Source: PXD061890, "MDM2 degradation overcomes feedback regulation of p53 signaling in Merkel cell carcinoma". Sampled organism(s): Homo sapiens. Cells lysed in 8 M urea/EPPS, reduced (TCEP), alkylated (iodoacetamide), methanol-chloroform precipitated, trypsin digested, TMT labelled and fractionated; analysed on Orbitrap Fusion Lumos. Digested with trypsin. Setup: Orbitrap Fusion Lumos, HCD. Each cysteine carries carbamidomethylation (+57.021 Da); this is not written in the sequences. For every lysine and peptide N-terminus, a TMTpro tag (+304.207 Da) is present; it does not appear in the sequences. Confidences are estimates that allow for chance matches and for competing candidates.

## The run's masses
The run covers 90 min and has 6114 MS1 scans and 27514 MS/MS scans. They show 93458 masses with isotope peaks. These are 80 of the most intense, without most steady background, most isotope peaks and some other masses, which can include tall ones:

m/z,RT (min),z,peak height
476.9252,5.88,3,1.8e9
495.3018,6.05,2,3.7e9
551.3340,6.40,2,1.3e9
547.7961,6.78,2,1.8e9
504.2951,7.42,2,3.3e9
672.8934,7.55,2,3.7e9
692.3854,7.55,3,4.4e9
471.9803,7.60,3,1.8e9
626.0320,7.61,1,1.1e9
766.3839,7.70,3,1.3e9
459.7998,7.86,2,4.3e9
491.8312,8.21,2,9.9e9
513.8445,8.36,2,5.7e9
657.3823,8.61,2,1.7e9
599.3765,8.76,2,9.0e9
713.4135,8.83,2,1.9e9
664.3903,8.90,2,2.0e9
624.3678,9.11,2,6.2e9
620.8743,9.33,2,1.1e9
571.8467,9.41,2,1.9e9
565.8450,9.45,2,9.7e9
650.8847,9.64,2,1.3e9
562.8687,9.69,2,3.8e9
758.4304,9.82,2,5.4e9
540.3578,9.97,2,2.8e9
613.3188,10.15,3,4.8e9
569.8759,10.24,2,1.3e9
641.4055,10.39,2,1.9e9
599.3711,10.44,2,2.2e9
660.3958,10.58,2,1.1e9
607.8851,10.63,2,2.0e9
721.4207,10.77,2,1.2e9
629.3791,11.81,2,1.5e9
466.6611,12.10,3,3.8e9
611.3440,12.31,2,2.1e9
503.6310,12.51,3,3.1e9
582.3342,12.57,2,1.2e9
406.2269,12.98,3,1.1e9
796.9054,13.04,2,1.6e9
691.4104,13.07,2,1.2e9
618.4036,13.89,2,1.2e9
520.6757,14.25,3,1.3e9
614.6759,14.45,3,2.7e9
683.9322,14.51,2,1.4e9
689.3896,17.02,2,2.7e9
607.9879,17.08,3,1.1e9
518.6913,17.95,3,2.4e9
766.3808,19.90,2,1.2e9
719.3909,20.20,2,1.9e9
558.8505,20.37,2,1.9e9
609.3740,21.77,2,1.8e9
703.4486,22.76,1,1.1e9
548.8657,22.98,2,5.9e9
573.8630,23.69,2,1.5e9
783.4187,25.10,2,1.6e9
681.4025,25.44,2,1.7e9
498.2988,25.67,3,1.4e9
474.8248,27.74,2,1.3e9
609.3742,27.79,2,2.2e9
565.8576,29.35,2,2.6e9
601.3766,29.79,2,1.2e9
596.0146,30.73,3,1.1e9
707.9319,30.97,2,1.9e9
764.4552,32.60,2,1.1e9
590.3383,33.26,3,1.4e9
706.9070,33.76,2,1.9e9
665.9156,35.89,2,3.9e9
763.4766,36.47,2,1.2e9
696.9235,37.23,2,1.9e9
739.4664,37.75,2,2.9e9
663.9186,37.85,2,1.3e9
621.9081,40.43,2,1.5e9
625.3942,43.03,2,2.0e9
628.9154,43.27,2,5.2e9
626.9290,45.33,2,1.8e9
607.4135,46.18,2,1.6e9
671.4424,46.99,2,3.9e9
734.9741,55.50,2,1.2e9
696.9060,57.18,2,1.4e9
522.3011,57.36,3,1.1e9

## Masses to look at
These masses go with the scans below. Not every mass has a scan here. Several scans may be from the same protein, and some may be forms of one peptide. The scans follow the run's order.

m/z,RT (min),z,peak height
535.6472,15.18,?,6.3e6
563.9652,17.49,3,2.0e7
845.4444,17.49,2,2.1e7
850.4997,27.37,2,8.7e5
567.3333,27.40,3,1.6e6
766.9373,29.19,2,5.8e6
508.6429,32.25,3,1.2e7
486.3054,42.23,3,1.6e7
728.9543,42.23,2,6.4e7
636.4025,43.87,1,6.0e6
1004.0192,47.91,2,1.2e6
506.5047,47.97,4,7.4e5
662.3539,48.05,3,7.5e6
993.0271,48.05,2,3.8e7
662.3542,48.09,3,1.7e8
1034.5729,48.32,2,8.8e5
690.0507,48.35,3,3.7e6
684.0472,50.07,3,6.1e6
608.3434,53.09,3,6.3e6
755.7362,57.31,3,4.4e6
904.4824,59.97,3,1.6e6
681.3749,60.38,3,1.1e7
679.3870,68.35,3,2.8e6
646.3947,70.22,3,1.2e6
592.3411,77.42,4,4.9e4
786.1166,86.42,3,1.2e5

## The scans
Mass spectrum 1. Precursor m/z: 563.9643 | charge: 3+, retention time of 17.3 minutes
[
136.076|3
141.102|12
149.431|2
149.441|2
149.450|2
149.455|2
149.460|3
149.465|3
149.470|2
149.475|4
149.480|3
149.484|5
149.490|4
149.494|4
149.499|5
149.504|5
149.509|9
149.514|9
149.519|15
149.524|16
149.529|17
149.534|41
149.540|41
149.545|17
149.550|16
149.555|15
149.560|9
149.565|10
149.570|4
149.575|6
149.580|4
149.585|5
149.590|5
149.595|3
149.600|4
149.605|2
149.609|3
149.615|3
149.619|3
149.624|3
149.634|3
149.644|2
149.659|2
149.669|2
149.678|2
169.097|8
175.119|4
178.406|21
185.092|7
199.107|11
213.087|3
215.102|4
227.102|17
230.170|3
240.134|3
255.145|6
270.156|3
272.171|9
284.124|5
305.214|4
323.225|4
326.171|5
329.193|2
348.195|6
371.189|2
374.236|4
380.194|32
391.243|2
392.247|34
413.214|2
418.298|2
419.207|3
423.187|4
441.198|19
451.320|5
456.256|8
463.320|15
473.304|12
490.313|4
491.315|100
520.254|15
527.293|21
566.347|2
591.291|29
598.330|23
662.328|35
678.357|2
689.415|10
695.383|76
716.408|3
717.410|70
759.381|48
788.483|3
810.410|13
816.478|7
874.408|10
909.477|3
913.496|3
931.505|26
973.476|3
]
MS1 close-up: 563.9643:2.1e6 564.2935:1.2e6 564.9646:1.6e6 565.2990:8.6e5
Match: SVPEVDPAATM[Oxidation]PR
Est. probability: 0.99
Close rivals: none
Assigned peaks: 141.102: int PA-CO | 169.097: int PA | 175.119: y1 | 185.092: int DP-CO | 199.107: int PE-CO | 213.087: int DP | 215.102: int VD | 227.102: int PE | 240.134: int PAA | 255.145: y2-NH3 | 272.171: y2 | 284.124: int DPA | 305.214: whole tag | 326.171: int VPE | 348.195: y7-CH4SO^2 | 371.189: y7-H2O^2 | 380.194: y7^2 | 392.247: b1 | 419.207: y3 | 441.198: int PEVD | 456.256: y4-CH4SO | 463.320: a2 | 473.304: b2-H2O | 491.315: b2 | 520.254: y4 | 527.293: y5-CH4SO | 591.291: y5 | 598.330: y6-CH4SO | 662.328: y6 | 689.415: a4 | 695.383: y7-CH4SO | 717.410: b4 | 759.381: y7 | 788.483: a5 | 810.410: y8-CH4SO | 816.478: b5 | 874.408: y8 | 909.477: y9-CH4SO | 913.496: b6-H2O | 931.505: b6 | 973.476: y9

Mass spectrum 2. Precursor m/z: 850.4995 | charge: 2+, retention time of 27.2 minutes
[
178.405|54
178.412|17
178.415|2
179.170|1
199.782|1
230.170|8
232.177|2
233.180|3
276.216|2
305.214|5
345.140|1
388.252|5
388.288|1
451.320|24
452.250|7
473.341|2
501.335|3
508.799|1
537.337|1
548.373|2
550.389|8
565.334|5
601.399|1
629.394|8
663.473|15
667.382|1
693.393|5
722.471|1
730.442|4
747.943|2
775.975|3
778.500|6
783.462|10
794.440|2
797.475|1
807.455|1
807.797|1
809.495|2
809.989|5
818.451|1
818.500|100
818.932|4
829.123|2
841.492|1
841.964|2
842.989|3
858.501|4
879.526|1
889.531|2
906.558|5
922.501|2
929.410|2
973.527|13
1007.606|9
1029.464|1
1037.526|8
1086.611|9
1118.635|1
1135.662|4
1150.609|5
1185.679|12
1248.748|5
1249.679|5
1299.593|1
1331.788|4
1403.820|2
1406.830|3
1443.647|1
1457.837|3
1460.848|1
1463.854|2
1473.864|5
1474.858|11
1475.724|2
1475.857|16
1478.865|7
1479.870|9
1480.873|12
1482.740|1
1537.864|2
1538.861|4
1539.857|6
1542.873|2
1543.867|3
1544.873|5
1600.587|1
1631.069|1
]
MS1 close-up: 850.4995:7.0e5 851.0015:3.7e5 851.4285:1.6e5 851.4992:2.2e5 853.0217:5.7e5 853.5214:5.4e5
Match: M[Oxidation]LQTQDLVK
Est. probability: 0.99
Close rivals: none
Assigned peaks: 305.214: whole tag | 345.140: int TQD | 451.320: y1 | 452.250: b1 | 501.335: b2-CH4SO | 537.337: a2 | 550.389: y2 | 565.334: b2 | 629.394: b3-CH4SO | 663.473: y3 | 693.393: b3 | 730.442: b4-CH4SO | 778.500: y4 | 794.440: b4 | 818.500: p-CH4SO^2 | 841.492: p-H2O^2 | 858.501: b5-CH4SO | 889.531: y5-NH3 | 906.558: y5 | 922.501: b5 | 973.527: b6-CH4SO | 1007.606: y6 | 1037.526: b6 | 1086.611: b7-CH4SO | 1118.635: y7-NH3 | 1135.662: y7 | 1150.609: b7 | 1185.679: b8-CH4SO | 1248.748: y8 | 1249.679: b8

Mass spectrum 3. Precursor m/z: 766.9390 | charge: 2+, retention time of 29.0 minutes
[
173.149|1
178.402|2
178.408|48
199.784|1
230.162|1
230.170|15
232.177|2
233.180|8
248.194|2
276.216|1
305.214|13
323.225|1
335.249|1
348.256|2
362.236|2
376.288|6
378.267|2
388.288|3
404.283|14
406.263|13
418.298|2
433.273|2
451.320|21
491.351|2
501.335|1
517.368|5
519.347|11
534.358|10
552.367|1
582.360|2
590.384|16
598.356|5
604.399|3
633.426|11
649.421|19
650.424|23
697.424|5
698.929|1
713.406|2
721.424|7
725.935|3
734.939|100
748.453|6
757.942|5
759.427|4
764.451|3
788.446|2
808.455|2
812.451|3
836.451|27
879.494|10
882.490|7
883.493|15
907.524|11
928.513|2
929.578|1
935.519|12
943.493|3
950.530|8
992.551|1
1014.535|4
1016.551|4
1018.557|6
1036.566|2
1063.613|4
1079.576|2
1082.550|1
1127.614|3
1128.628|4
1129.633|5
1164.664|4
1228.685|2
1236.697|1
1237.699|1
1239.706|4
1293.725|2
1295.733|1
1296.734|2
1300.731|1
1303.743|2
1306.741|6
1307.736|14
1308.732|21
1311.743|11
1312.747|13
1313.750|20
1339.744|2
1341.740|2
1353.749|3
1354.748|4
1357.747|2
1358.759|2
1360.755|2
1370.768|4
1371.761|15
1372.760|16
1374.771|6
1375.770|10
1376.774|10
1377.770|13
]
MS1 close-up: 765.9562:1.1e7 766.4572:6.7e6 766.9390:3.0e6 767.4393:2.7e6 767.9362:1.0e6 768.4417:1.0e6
Match: TLAMDVM[Oxidation]K
Est. probability: 0.99
Close rivals: none
Assigned peaks: 305.214: whole tag | 378.267: a1 | 406.263: b1 | 451.320: y1 | 491.351: a2 | 501.335: b2-H2O | 519.347: b2 | 534.358: y2-CH4SO | 590.384: b3 | 598.356: y2 | 633.426: y3-CH4SO | 697.424: y3 | 721.424: b4 | 734.939: p-CH4SO^2 | 748.453: y4-CH4SO | 808.455: a5 | 812.451: y4 | 836.451: b5 | 879.494: y5-CH4SO | 907.524: a6 | 935.519: b6 | 943.493: y5 | 950.530: y6-CH4SO | 1014.535: y6 | 1018.557: b7-CH4SO | 1063.613: y7-CH4SO | 1082.550: b7 | 1127.614: y7

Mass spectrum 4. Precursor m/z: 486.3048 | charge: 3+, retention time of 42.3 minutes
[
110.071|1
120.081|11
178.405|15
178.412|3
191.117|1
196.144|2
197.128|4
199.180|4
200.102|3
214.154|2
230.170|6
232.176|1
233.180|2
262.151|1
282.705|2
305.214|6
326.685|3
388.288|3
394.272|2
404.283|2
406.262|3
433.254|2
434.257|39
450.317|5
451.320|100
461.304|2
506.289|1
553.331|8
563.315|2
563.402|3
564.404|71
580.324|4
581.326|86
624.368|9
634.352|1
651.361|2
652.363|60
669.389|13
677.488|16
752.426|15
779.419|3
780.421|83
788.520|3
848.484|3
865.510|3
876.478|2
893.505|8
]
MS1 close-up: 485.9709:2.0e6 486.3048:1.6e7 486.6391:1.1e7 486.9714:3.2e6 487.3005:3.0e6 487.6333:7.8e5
Match: EFAQIIK
Est. probability: 0.90
Close rivals: EFAQLIK, probability 0.05
Assigned peaks (best match): 120.081: imm F | 200.102: int AQ | 282.705: y2^2 | 305.214: whole tag | 406.262: a1 | 434.257: b1 | 451.320: y1 | 553.331: a2 | 563.315: b2-H2O | 564.404: y2 | 581.326: b2 | 624.368: a3 | 634.352: b3-H2O | 652.363: b3 | 677.488: y3 | 752.426: a4 | 780.421: b4 | 788.520: y4-NH3 | 865.510: a5 | 876.478: b5-NH3 | 893.505: b5

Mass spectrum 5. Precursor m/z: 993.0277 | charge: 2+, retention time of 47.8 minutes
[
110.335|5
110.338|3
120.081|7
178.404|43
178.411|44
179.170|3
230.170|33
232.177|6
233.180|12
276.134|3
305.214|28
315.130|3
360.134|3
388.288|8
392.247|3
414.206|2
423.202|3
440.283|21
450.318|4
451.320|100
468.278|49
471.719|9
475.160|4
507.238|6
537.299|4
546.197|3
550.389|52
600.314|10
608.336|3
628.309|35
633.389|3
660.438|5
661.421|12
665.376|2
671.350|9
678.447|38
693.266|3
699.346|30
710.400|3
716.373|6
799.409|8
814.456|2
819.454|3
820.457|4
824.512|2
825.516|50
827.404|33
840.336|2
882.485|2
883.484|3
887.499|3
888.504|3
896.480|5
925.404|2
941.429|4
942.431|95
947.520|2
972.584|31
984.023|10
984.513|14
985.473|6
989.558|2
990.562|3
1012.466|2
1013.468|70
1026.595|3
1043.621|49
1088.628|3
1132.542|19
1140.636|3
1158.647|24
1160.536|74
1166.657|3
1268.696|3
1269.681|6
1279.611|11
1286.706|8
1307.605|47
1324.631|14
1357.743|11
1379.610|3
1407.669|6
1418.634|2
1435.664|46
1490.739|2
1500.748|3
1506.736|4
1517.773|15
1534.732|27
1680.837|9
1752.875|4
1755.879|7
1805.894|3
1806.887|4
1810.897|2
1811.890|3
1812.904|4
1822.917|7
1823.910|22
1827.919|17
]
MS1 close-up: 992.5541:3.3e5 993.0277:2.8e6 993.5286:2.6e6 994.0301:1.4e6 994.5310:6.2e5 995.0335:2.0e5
Match: YCAQDAFFQVK
Est. probability: 0.99
Close rivals: none
Assigned peaks: 120.081: imm F | 276.134: int FQ | 305.214: whole tag | 315.130: int AQD | 360.134: int CAQ | 423.202: int FFQ | 440.283: a1 | 451.320: y1 | 468.278: b1 | 475.160: int CAQD | 550.389: y2 | 600.314: a2 | 628.309: b2 | 660.438: y3-H2O | 661.421: y3-NH3 | 671.350: a3 | 678.447: y3 | 699.346: b3 | 799.409: a4 | 825.516: y4 | 827.404: b4 | 925.404: b5-NH3 | 942.431: b5 | 972.584: y5 | 984.023: p-H2O^2 | 984.513: p-NH3^2 | 985.473: a6 | 1013.468: b6 | 1026.595: y6-NH3 | 1043.621: y6 | 1132.542: a7 | 1140.636: y7-H2O | 1158.647: y7 | 1160.536: b7 | 1268.696: y8-H2O | 1269.681: y8-NH3 | 1279.611: a8 | 1286.706: y8 | 1307.605: b8 | 1357.743: y9 | 1407.669: a9 | 1418.634: b9-NH3 | 1435.664: b9 | 1500.748: y10-NH3 | 1506.736: a10 | 1517.773: y10 | 1534.732: b10

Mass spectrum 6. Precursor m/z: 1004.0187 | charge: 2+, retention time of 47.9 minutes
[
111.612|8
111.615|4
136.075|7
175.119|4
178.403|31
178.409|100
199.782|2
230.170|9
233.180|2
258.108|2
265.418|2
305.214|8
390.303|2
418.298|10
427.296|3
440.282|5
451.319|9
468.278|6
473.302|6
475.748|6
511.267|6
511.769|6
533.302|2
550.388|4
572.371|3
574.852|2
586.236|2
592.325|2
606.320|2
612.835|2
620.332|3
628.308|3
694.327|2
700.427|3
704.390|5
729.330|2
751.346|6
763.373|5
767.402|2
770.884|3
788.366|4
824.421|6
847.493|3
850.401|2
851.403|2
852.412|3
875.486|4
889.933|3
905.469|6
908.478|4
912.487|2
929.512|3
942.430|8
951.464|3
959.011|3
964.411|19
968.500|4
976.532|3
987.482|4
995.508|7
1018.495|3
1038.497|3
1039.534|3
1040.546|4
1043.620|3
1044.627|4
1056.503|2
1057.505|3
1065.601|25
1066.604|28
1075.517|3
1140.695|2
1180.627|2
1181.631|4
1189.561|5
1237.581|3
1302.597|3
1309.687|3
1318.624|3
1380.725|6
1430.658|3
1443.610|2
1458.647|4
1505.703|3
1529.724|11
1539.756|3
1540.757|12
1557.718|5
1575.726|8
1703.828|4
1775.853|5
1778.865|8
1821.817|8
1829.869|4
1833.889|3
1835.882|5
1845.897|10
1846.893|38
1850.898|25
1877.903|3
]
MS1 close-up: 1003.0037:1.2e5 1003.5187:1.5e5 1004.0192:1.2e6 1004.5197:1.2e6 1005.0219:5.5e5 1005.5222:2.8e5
Match: no peptide assigned

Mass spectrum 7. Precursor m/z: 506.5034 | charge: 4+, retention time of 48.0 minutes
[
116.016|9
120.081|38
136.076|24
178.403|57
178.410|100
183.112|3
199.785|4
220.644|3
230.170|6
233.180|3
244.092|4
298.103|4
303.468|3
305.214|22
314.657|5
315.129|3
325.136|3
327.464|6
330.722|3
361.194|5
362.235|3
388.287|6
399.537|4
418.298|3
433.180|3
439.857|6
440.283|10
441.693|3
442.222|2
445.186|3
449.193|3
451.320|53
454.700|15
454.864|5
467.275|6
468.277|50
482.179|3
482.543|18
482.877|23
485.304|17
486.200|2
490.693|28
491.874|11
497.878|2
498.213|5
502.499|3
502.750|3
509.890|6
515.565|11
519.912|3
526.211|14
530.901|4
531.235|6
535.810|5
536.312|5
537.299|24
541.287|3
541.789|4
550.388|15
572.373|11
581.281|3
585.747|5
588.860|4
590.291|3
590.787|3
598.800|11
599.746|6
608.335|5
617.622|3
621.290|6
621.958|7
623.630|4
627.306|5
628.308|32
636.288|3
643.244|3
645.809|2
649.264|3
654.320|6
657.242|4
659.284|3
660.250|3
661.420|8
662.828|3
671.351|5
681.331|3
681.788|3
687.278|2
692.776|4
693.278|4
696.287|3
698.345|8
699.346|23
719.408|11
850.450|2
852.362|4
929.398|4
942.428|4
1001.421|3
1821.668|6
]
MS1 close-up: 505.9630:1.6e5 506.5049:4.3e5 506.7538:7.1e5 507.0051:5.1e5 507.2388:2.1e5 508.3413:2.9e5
Match: no peptide assigned

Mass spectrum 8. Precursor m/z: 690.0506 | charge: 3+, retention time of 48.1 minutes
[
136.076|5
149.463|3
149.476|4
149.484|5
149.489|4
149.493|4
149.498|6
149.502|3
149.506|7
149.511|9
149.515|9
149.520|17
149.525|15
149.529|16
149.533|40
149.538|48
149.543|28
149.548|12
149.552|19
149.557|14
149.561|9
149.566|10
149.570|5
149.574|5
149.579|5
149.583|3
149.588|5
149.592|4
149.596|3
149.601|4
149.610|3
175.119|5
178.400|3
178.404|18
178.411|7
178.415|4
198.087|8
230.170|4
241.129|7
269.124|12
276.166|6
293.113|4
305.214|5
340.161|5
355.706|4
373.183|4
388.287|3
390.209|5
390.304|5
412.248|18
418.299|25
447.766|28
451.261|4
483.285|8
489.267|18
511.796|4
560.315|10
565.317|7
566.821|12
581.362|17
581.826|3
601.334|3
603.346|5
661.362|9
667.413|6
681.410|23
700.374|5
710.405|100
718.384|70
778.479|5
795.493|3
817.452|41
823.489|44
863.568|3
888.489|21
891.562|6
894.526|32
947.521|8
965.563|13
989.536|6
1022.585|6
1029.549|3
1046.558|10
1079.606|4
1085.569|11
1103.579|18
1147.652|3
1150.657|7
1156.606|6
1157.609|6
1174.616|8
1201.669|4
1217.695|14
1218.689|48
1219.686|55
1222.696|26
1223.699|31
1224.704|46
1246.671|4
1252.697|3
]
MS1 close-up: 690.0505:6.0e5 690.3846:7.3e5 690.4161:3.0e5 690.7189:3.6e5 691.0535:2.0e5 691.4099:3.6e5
Match: IYELAAGGTAVGTGLNTR
Est. probability: 0.99
Close rivals: none
Assigned peaks: 136.076: imm Y | 175.119: y1 | 276.166: y2 | 305.214: whole tag | 373.183: y3-NH3 | 390.209: y3 | 390.304: a1 | 418.299: b1 | 560.315: y5 | 581.362: b2 | 661.362: y6 | 700.374: y7-H2O | 710.405: b3 | 718.384: y7 | 795.493: a4 | 817.452: y8 | 823.489: b4 | 888.489: y9 | 894.526: b5 | 965.563: b6 | 989.536: y10 | 1022.585: b7 | 1046.558: y11 | 1079.606: b8 | 1085.569: y12-H2O | 1103.579: y12 | 1156.606: y13-H2O | 1157.609: y13-H2O 13C | 1174.616: y13

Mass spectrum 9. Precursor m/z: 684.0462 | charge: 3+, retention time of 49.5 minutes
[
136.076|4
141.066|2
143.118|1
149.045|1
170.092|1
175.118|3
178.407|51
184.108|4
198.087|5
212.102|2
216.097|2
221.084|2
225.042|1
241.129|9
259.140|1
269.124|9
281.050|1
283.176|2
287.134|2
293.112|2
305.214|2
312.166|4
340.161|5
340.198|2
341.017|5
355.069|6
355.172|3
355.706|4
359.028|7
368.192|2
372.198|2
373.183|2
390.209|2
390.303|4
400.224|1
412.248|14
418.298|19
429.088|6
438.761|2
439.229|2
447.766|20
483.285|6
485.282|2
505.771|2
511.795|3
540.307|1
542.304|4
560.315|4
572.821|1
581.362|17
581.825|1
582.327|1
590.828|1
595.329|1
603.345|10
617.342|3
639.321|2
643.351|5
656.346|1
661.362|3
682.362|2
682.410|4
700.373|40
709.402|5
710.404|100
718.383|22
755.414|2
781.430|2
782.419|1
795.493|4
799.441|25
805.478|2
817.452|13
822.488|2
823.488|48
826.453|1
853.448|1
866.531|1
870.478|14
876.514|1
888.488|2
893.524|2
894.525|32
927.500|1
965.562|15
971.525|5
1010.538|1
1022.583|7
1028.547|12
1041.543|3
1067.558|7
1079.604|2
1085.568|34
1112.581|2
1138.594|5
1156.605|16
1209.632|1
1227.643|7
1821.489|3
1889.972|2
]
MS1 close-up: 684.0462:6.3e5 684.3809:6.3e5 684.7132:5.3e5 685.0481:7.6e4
Match: unidentified

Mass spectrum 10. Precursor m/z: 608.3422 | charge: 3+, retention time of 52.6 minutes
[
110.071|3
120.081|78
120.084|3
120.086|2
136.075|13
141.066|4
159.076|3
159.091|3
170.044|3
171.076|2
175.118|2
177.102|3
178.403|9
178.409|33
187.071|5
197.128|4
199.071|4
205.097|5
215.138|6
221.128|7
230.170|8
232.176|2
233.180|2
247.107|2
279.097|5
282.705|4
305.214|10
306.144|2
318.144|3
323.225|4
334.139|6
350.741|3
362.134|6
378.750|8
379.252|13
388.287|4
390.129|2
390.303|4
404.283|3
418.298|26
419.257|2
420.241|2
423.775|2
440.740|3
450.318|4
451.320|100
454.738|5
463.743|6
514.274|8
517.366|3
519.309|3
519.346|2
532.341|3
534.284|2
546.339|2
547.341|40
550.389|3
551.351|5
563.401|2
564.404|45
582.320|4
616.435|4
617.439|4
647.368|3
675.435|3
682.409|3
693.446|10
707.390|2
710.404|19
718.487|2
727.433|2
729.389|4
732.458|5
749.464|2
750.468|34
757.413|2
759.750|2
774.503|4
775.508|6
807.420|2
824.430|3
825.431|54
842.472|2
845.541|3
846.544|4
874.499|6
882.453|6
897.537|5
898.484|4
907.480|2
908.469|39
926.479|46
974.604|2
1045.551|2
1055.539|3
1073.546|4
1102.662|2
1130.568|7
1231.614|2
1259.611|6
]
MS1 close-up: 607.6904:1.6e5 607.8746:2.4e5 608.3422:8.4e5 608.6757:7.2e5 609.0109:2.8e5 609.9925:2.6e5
Match: IEYDTFGELK
Est. probability: 0.99
Close rivals: none
Assigned peaks: 120.081: imm F | 136.075: imm Y | 159.076: int GE-CO | 177.102: int FG-CO | 187.071: int GE | 205.097: int FG | 279.097: int YD | 282.705: y2^2 | 305.214: whole tag | 306.144: int TFG | 334.139: int FGE | 390.303: a1 | 418.298: b1 | 451.320: y1 | 519.346: a2 | 547.341: b2 | 564.404: y2 | 675.435: y3-H2O | 682.409: a3 | 693.446: y3 | 710.404: b3 | 732.458: y4-H2O | 750.468: y4 | 807.420: b4-H2O | 825.431: b4 | 897.537: y5 | 898.484: a5 | 908.469: b5-H2O | 926.479: b5 | 1045.551: a6 | 1055.539: b6-H2O | 1073.546: b6 | 1130.568: b7 | 1231.614: a8 | 1259.611: b8

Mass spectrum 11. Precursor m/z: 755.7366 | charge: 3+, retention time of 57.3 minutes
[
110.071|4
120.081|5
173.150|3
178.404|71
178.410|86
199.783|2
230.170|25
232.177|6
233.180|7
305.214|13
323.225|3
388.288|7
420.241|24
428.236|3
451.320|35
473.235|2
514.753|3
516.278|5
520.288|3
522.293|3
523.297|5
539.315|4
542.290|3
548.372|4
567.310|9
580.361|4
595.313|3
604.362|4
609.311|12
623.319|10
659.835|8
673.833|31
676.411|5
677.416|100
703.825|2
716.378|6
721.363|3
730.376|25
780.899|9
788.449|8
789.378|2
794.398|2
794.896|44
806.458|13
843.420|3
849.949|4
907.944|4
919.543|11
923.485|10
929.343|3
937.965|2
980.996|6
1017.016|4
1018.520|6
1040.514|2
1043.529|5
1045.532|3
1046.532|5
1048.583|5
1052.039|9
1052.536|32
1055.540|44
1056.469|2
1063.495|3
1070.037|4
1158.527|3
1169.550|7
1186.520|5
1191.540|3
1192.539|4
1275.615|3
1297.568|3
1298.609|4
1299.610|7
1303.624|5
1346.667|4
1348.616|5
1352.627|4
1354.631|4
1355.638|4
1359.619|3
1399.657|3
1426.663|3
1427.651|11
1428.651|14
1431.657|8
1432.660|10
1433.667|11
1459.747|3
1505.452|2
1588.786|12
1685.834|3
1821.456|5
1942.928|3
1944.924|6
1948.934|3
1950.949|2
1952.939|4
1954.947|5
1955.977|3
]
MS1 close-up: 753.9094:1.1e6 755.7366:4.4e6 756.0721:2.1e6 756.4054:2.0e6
Match: EEM[Oxidation]AKEMDPEK
Est. probability: 0.30
Close rivals: none
Assigned peaks: 305.214: whole tag | 451.320: y1 | 580.361: y2 | 677.416: y3 | 794.896: b8^2 | 843.420: b9^2 | 907.944: b10^2 | 923.485: y5 | 1588.786: b8 | 1685.834: b9

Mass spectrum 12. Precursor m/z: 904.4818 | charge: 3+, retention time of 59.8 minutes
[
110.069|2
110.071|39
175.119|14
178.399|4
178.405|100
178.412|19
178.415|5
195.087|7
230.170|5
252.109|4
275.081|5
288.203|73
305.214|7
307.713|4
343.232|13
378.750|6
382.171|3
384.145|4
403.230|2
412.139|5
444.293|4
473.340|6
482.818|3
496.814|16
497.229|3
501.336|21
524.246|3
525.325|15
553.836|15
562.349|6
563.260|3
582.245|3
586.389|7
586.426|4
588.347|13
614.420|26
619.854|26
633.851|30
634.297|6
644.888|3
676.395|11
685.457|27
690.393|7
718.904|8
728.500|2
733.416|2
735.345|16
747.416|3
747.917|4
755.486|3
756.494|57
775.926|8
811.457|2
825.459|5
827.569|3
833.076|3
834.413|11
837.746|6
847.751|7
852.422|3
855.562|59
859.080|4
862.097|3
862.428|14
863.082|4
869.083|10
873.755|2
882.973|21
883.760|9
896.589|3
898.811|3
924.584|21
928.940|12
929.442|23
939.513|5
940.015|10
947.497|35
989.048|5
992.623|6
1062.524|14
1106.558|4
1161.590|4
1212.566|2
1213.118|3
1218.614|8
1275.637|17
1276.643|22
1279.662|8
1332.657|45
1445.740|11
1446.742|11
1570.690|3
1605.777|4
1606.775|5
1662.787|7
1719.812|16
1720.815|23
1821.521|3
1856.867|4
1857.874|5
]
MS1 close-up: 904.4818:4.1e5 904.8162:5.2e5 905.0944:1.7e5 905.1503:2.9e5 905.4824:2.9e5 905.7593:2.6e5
Match: PVIAAVHGGCIGGGVDLVTACDIR
Est. probability: 0.99
Close rivals: none
Assigned peaks: 110.071: imm H | 175.119: y1 | 195.087: int HG | 252.109: int HGG | 275.081: int GGC | 288.203: y2 | 305.214: whole tag | 403.230: y3 | 412.139: int HGGC | 473.340: a2 | 496.814: b7^2 | 501.336: b2 | 525.325: b8^2 | 553.836: b9^2 | 563.260: y4 | 586.426: a3 | 614.420: b3 | 633.851: b10^2 | 634.297: y5 | 685.457: b4 | 690.393: b11^2 | 718.904: b12^2 | 728.500: a5 | 735.345: y6 | 747.416: b13^2 | 747.917: b13^2 13C | 756.494: b5 | 775.926: b14^2 | 825.459: b15^2 | 827.569: a6 | 834.413: y7 | 855.562: b6 | 882.973: b16^2 | 898.811: p-NH3^3 | 928.940: y18^2 | 929.442: y18^2 13C | 939.513: b17^2 | 940.015: b17^2 13C | 947.497: y8 | 989.048: b18^2 | 992.623: b7 | 1062.524: y9 | 1161.590: y10 | 1218.614: y11 | 1275.637: y12 | 1276.643: y12 13C | 1332.657: y13 | 1445.740: y14 | 1446.742: y14 13C | 1605.777: y15 | 1606.775: y15 13C | 1662.787: y16 | 1719.812: y17 | 1720.815: y17 13C | 1856.867: y18 | 1857.874: y18 13C

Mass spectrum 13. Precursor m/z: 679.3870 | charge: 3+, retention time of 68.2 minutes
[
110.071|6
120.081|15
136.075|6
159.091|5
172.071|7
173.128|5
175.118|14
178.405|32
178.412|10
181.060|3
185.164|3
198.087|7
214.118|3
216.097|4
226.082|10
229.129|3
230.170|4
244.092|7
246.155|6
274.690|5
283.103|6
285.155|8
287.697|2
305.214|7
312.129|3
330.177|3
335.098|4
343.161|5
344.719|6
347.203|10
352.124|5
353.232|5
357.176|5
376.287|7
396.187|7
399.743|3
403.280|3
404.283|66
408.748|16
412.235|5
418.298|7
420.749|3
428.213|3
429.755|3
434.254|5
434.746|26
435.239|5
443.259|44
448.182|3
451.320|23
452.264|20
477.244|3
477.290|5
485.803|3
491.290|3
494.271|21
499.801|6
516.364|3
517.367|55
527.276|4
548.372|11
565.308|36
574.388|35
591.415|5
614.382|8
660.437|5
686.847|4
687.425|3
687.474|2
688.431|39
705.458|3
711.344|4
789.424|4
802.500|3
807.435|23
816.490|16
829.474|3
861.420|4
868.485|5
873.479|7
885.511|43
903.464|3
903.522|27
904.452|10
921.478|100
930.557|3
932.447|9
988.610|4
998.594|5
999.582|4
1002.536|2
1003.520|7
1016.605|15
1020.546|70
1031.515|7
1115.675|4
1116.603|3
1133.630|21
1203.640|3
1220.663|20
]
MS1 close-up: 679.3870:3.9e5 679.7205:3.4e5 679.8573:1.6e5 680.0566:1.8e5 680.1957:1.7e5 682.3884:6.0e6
Match: VIGNQSLVNELAFTAR
Est. probability: 0.99
Close rivals: none
Assigned peaks: 120.081: imm F | 172.071: int GN | 175.118: y1 | 198.087: int QS-H2O | 214.118: int VN | 216.097: int QS | 226.082: int NE-H2O | 229.129: y2-NH3 | 244.092: int NE | 246.155: y2 | 285.155: int IGN | 305.214: whole tag | 330.177: y3-NH3 | 343.161: int VNE | 347.203: y3 | 357.176: int NEL | 376.287: a1 | 404.283: b1 | 428.213: int NELA | 477.244: y4-NH3 | 494.271: y4 | 517.367: b2 | 565.308: y5 | 574.388: b3 | 660.437: a4 | 688.431: b4 | 789.424: y7-H2O | 807.435: y7 | 816.490: b5 | 885.511: b6-H2O | 903.464: y8-H2O | 903.522: b6 | 904.452: y8-NH3 | 921.478: y8 | 988.610: a7 | 998.594: b7-H2O | 999.582: b7-NH3 | 1002.536: y9-H2O | 1003.520: y9-NH3 | 1016.605: b7 | 1020.546: y9 | 1115.675: b8 | 1116.603: y10-NH3 | 1133.630: y10 | 1203.640: y11-NH3 | 1220.663: y11

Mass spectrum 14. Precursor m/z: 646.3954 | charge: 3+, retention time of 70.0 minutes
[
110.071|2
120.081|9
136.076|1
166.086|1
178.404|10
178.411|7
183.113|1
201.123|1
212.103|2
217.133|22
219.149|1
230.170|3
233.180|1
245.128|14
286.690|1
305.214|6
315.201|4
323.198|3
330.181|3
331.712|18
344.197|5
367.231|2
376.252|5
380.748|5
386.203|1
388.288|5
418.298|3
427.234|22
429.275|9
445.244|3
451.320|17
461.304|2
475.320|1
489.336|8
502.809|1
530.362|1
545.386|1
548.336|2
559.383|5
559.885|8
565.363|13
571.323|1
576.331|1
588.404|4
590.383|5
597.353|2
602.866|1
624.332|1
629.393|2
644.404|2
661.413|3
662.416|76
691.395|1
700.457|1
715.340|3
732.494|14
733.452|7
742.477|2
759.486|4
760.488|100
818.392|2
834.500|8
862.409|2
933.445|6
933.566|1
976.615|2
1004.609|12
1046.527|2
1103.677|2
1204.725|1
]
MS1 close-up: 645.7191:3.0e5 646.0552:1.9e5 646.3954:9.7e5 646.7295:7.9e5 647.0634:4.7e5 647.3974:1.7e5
Match: ALTGLPFVTAPNK
Est. probability: 0.99
Close rivals: none
Assigned peaks: 120.081: imm F | 183.113: int VT-H2O | 201.123: int VT | 212.103: int PN | 217.133: int PF-CO | 245.128: int PF | 305.214: whole tag | 323.198: y3-NH3^2 | 331.712: y3^2 | 344.197: int PFV | 367.231: y4^2 | 376.252: b1 | 445.244: int PFVT | 451.320: y1 | 489.336: b2 | 548.336: y2-NH3 | 565.363: y2 | 590.383: b3 | 629.393: b4-H2O | 644.404: y3-H2O | 662.416: y3 | 732.494: a5 | 733.452: y4 | 742.477: b5-H2O | 760.488: b5 | 834.500: y5 | 933.566: y6 | 976.615: a7 | 1004.609: b7 | 1103.677: b8 | 1204.725: b9

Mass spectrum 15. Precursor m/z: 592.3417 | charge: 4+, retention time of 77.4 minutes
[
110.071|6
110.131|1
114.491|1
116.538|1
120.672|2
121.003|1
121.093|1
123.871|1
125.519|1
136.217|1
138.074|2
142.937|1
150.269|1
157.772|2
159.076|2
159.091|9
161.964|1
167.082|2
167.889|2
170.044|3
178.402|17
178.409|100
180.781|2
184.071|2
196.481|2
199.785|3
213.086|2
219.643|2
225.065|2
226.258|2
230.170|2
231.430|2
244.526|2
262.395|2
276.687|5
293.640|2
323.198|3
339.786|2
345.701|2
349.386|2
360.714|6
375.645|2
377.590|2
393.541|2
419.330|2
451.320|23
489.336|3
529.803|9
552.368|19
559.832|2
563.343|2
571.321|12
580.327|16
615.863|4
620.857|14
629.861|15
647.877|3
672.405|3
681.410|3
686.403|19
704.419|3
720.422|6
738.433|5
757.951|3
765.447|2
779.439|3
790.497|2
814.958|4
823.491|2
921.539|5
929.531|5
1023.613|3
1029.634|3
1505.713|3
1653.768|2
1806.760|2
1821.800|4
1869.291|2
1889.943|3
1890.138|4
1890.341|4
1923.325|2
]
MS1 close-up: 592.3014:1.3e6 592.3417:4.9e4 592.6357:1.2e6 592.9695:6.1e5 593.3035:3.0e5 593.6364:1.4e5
Match: ALLSTMHTVLWAGETK
Est. probability: 0.99
Close rivals: none
Assigned peaks: 110.071: imm H | 159.091: imm W | 276.687: y2^2 | 360.714: y4-H2O^2 | 451.320: y1 | 489.336: b2 | 529.803: b7^2 | 552.368: y2 | 571.321: b8-H2O^2 | 580.327: b8^2 | 620.857: b9-H2O^2 | 629.861: b9^2 | 681.410: y3 | 686.403: b10^2 | 720.422: y4-H2O | 738.433: y4 | 779.439: b11^2 | 790.497: b5 | 814.958: b12^2 | 921.539: b6

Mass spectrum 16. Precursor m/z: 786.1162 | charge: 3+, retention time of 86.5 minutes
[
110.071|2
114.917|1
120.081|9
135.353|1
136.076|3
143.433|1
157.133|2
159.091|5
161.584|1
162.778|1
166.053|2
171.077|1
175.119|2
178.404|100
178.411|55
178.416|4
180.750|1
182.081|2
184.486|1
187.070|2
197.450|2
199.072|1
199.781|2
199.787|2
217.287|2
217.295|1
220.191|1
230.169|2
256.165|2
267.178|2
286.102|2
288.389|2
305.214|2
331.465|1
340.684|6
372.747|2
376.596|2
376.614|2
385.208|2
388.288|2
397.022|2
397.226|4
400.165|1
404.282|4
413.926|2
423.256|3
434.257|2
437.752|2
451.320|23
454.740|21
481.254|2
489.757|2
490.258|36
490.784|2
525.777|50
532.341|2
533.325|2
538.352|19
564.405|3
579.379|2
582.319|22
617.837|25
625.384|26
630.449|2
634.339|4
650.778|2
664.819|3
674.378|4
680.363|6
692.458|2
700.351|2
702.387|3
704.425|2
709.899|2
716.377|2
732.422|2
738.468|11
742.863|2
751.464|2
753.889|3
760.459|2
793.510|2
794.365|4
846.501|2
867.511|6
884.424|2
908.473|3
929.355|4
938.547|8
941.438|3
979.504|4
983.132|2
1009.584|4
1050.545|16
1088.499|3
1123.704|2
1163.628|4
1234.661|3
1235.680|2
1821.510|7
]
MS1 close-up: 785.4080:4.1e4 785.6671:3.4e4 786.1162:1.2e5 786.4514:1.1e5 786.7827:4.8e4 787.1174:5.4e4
Match: EVM[Oxidation]LDAALALAAEISSK
Est. probability: 0.99
Close rivals: none
Assigned peaks: 256.165: int AAL | 305.214: whole tag | 385.208: int LAAE | 434.257: b1 | 451.320: y1 | 533.325: b2 | 538.352: y2 | 625.384: y3 | 680.363: b3 | 738.468: y4 | 867.511: y5 | 908.473: b5 | 938.547: y6 | 979.504: b6 | 1009.584: y7 | 1050.545: b7 | 1163.628: b8 | 1234.661: b9

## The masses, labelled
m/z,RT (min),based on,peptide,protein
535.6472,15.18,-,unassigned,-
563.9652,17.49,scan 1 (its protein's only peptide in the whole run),SVPEVDPAATM[Oxidation]PR,TOM1L2 (rests on one peptide)
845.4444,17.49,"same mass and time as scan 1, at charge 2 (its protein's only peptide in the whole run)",SVPEVDPAATM[Oxidation]PR,TOM1L2 (rests on one peptide)
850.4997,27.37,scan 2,M[Oxidation]LQTQDLVK,ECH1
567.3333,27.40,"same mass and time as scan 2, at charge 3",M[Oxidation]LQTQDLVK,ECH1
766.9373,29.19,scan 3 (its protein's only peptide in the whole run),TLAMDVM[Oxidation]K,CLCN5 (rests on one peptide)
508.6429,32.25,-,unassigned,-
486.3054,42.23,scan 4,EFAQIIK,FH (or a close relative)
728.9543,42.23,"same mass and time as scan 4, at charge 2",EFAQIIK,FH (or a close relative)
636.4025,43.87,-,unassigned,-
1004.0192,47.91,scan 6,unassigned,-
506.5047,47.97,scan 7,unassigned,-
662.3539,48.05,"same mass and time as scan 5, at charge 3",YCAQDAFFQVK,ECH1
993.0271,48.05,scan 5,YCAQDAFFQVK,ECH1
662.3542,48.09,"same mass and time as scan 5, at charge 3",YCAQDAFFQVK,ECH1
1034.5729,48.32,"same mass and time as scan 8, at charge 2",IYELAAGGTAVGTGLNTR,FH
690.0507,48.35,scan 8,IYELAAGGTAVGTGLNTR,FH
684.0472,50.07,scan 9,unassigned,-
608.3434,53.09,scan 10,IEYDTFGELK,FH
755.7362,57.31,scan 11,EEM[Oxidation]AKEMDPEK (only a guess),"DNAJC6, if the peptide is right"
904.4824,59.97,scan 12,PVIAAVHGGCIGGGVDLVTACDIR,ECH1
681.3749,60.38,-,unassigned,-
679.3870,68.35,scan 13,VIGNQSLVNELAFTAR,ECH1
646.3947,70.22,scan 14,ALTGLPFVTAPNK,FH
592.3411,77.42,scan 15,ALLSTMHTVLWAGETK,DNAJC6
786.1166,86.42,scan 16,EVM[Oxidation]LDAALALAAEISSK,ECH1

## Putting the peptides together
- Scans 2, 5, 12, 13 and 16: 5 peptides of Delta(3,5)-Delta(2,4)-dienoyl-CoA isomerase, mitochondrial (ECH1, Q13011). These scans cover residues 162-196, 215-230, 251-267 and 301-309 of its 328 residues.
- Scans 4, 8, 10 and 14: 4 peptides of Fumarate hydratase, mitochondrial (FH, P07954). These scans cover residues 52-61, 224-230, 269-286 and 299-311 of its 510 residues. 1 of the peptides could also come from a close relative.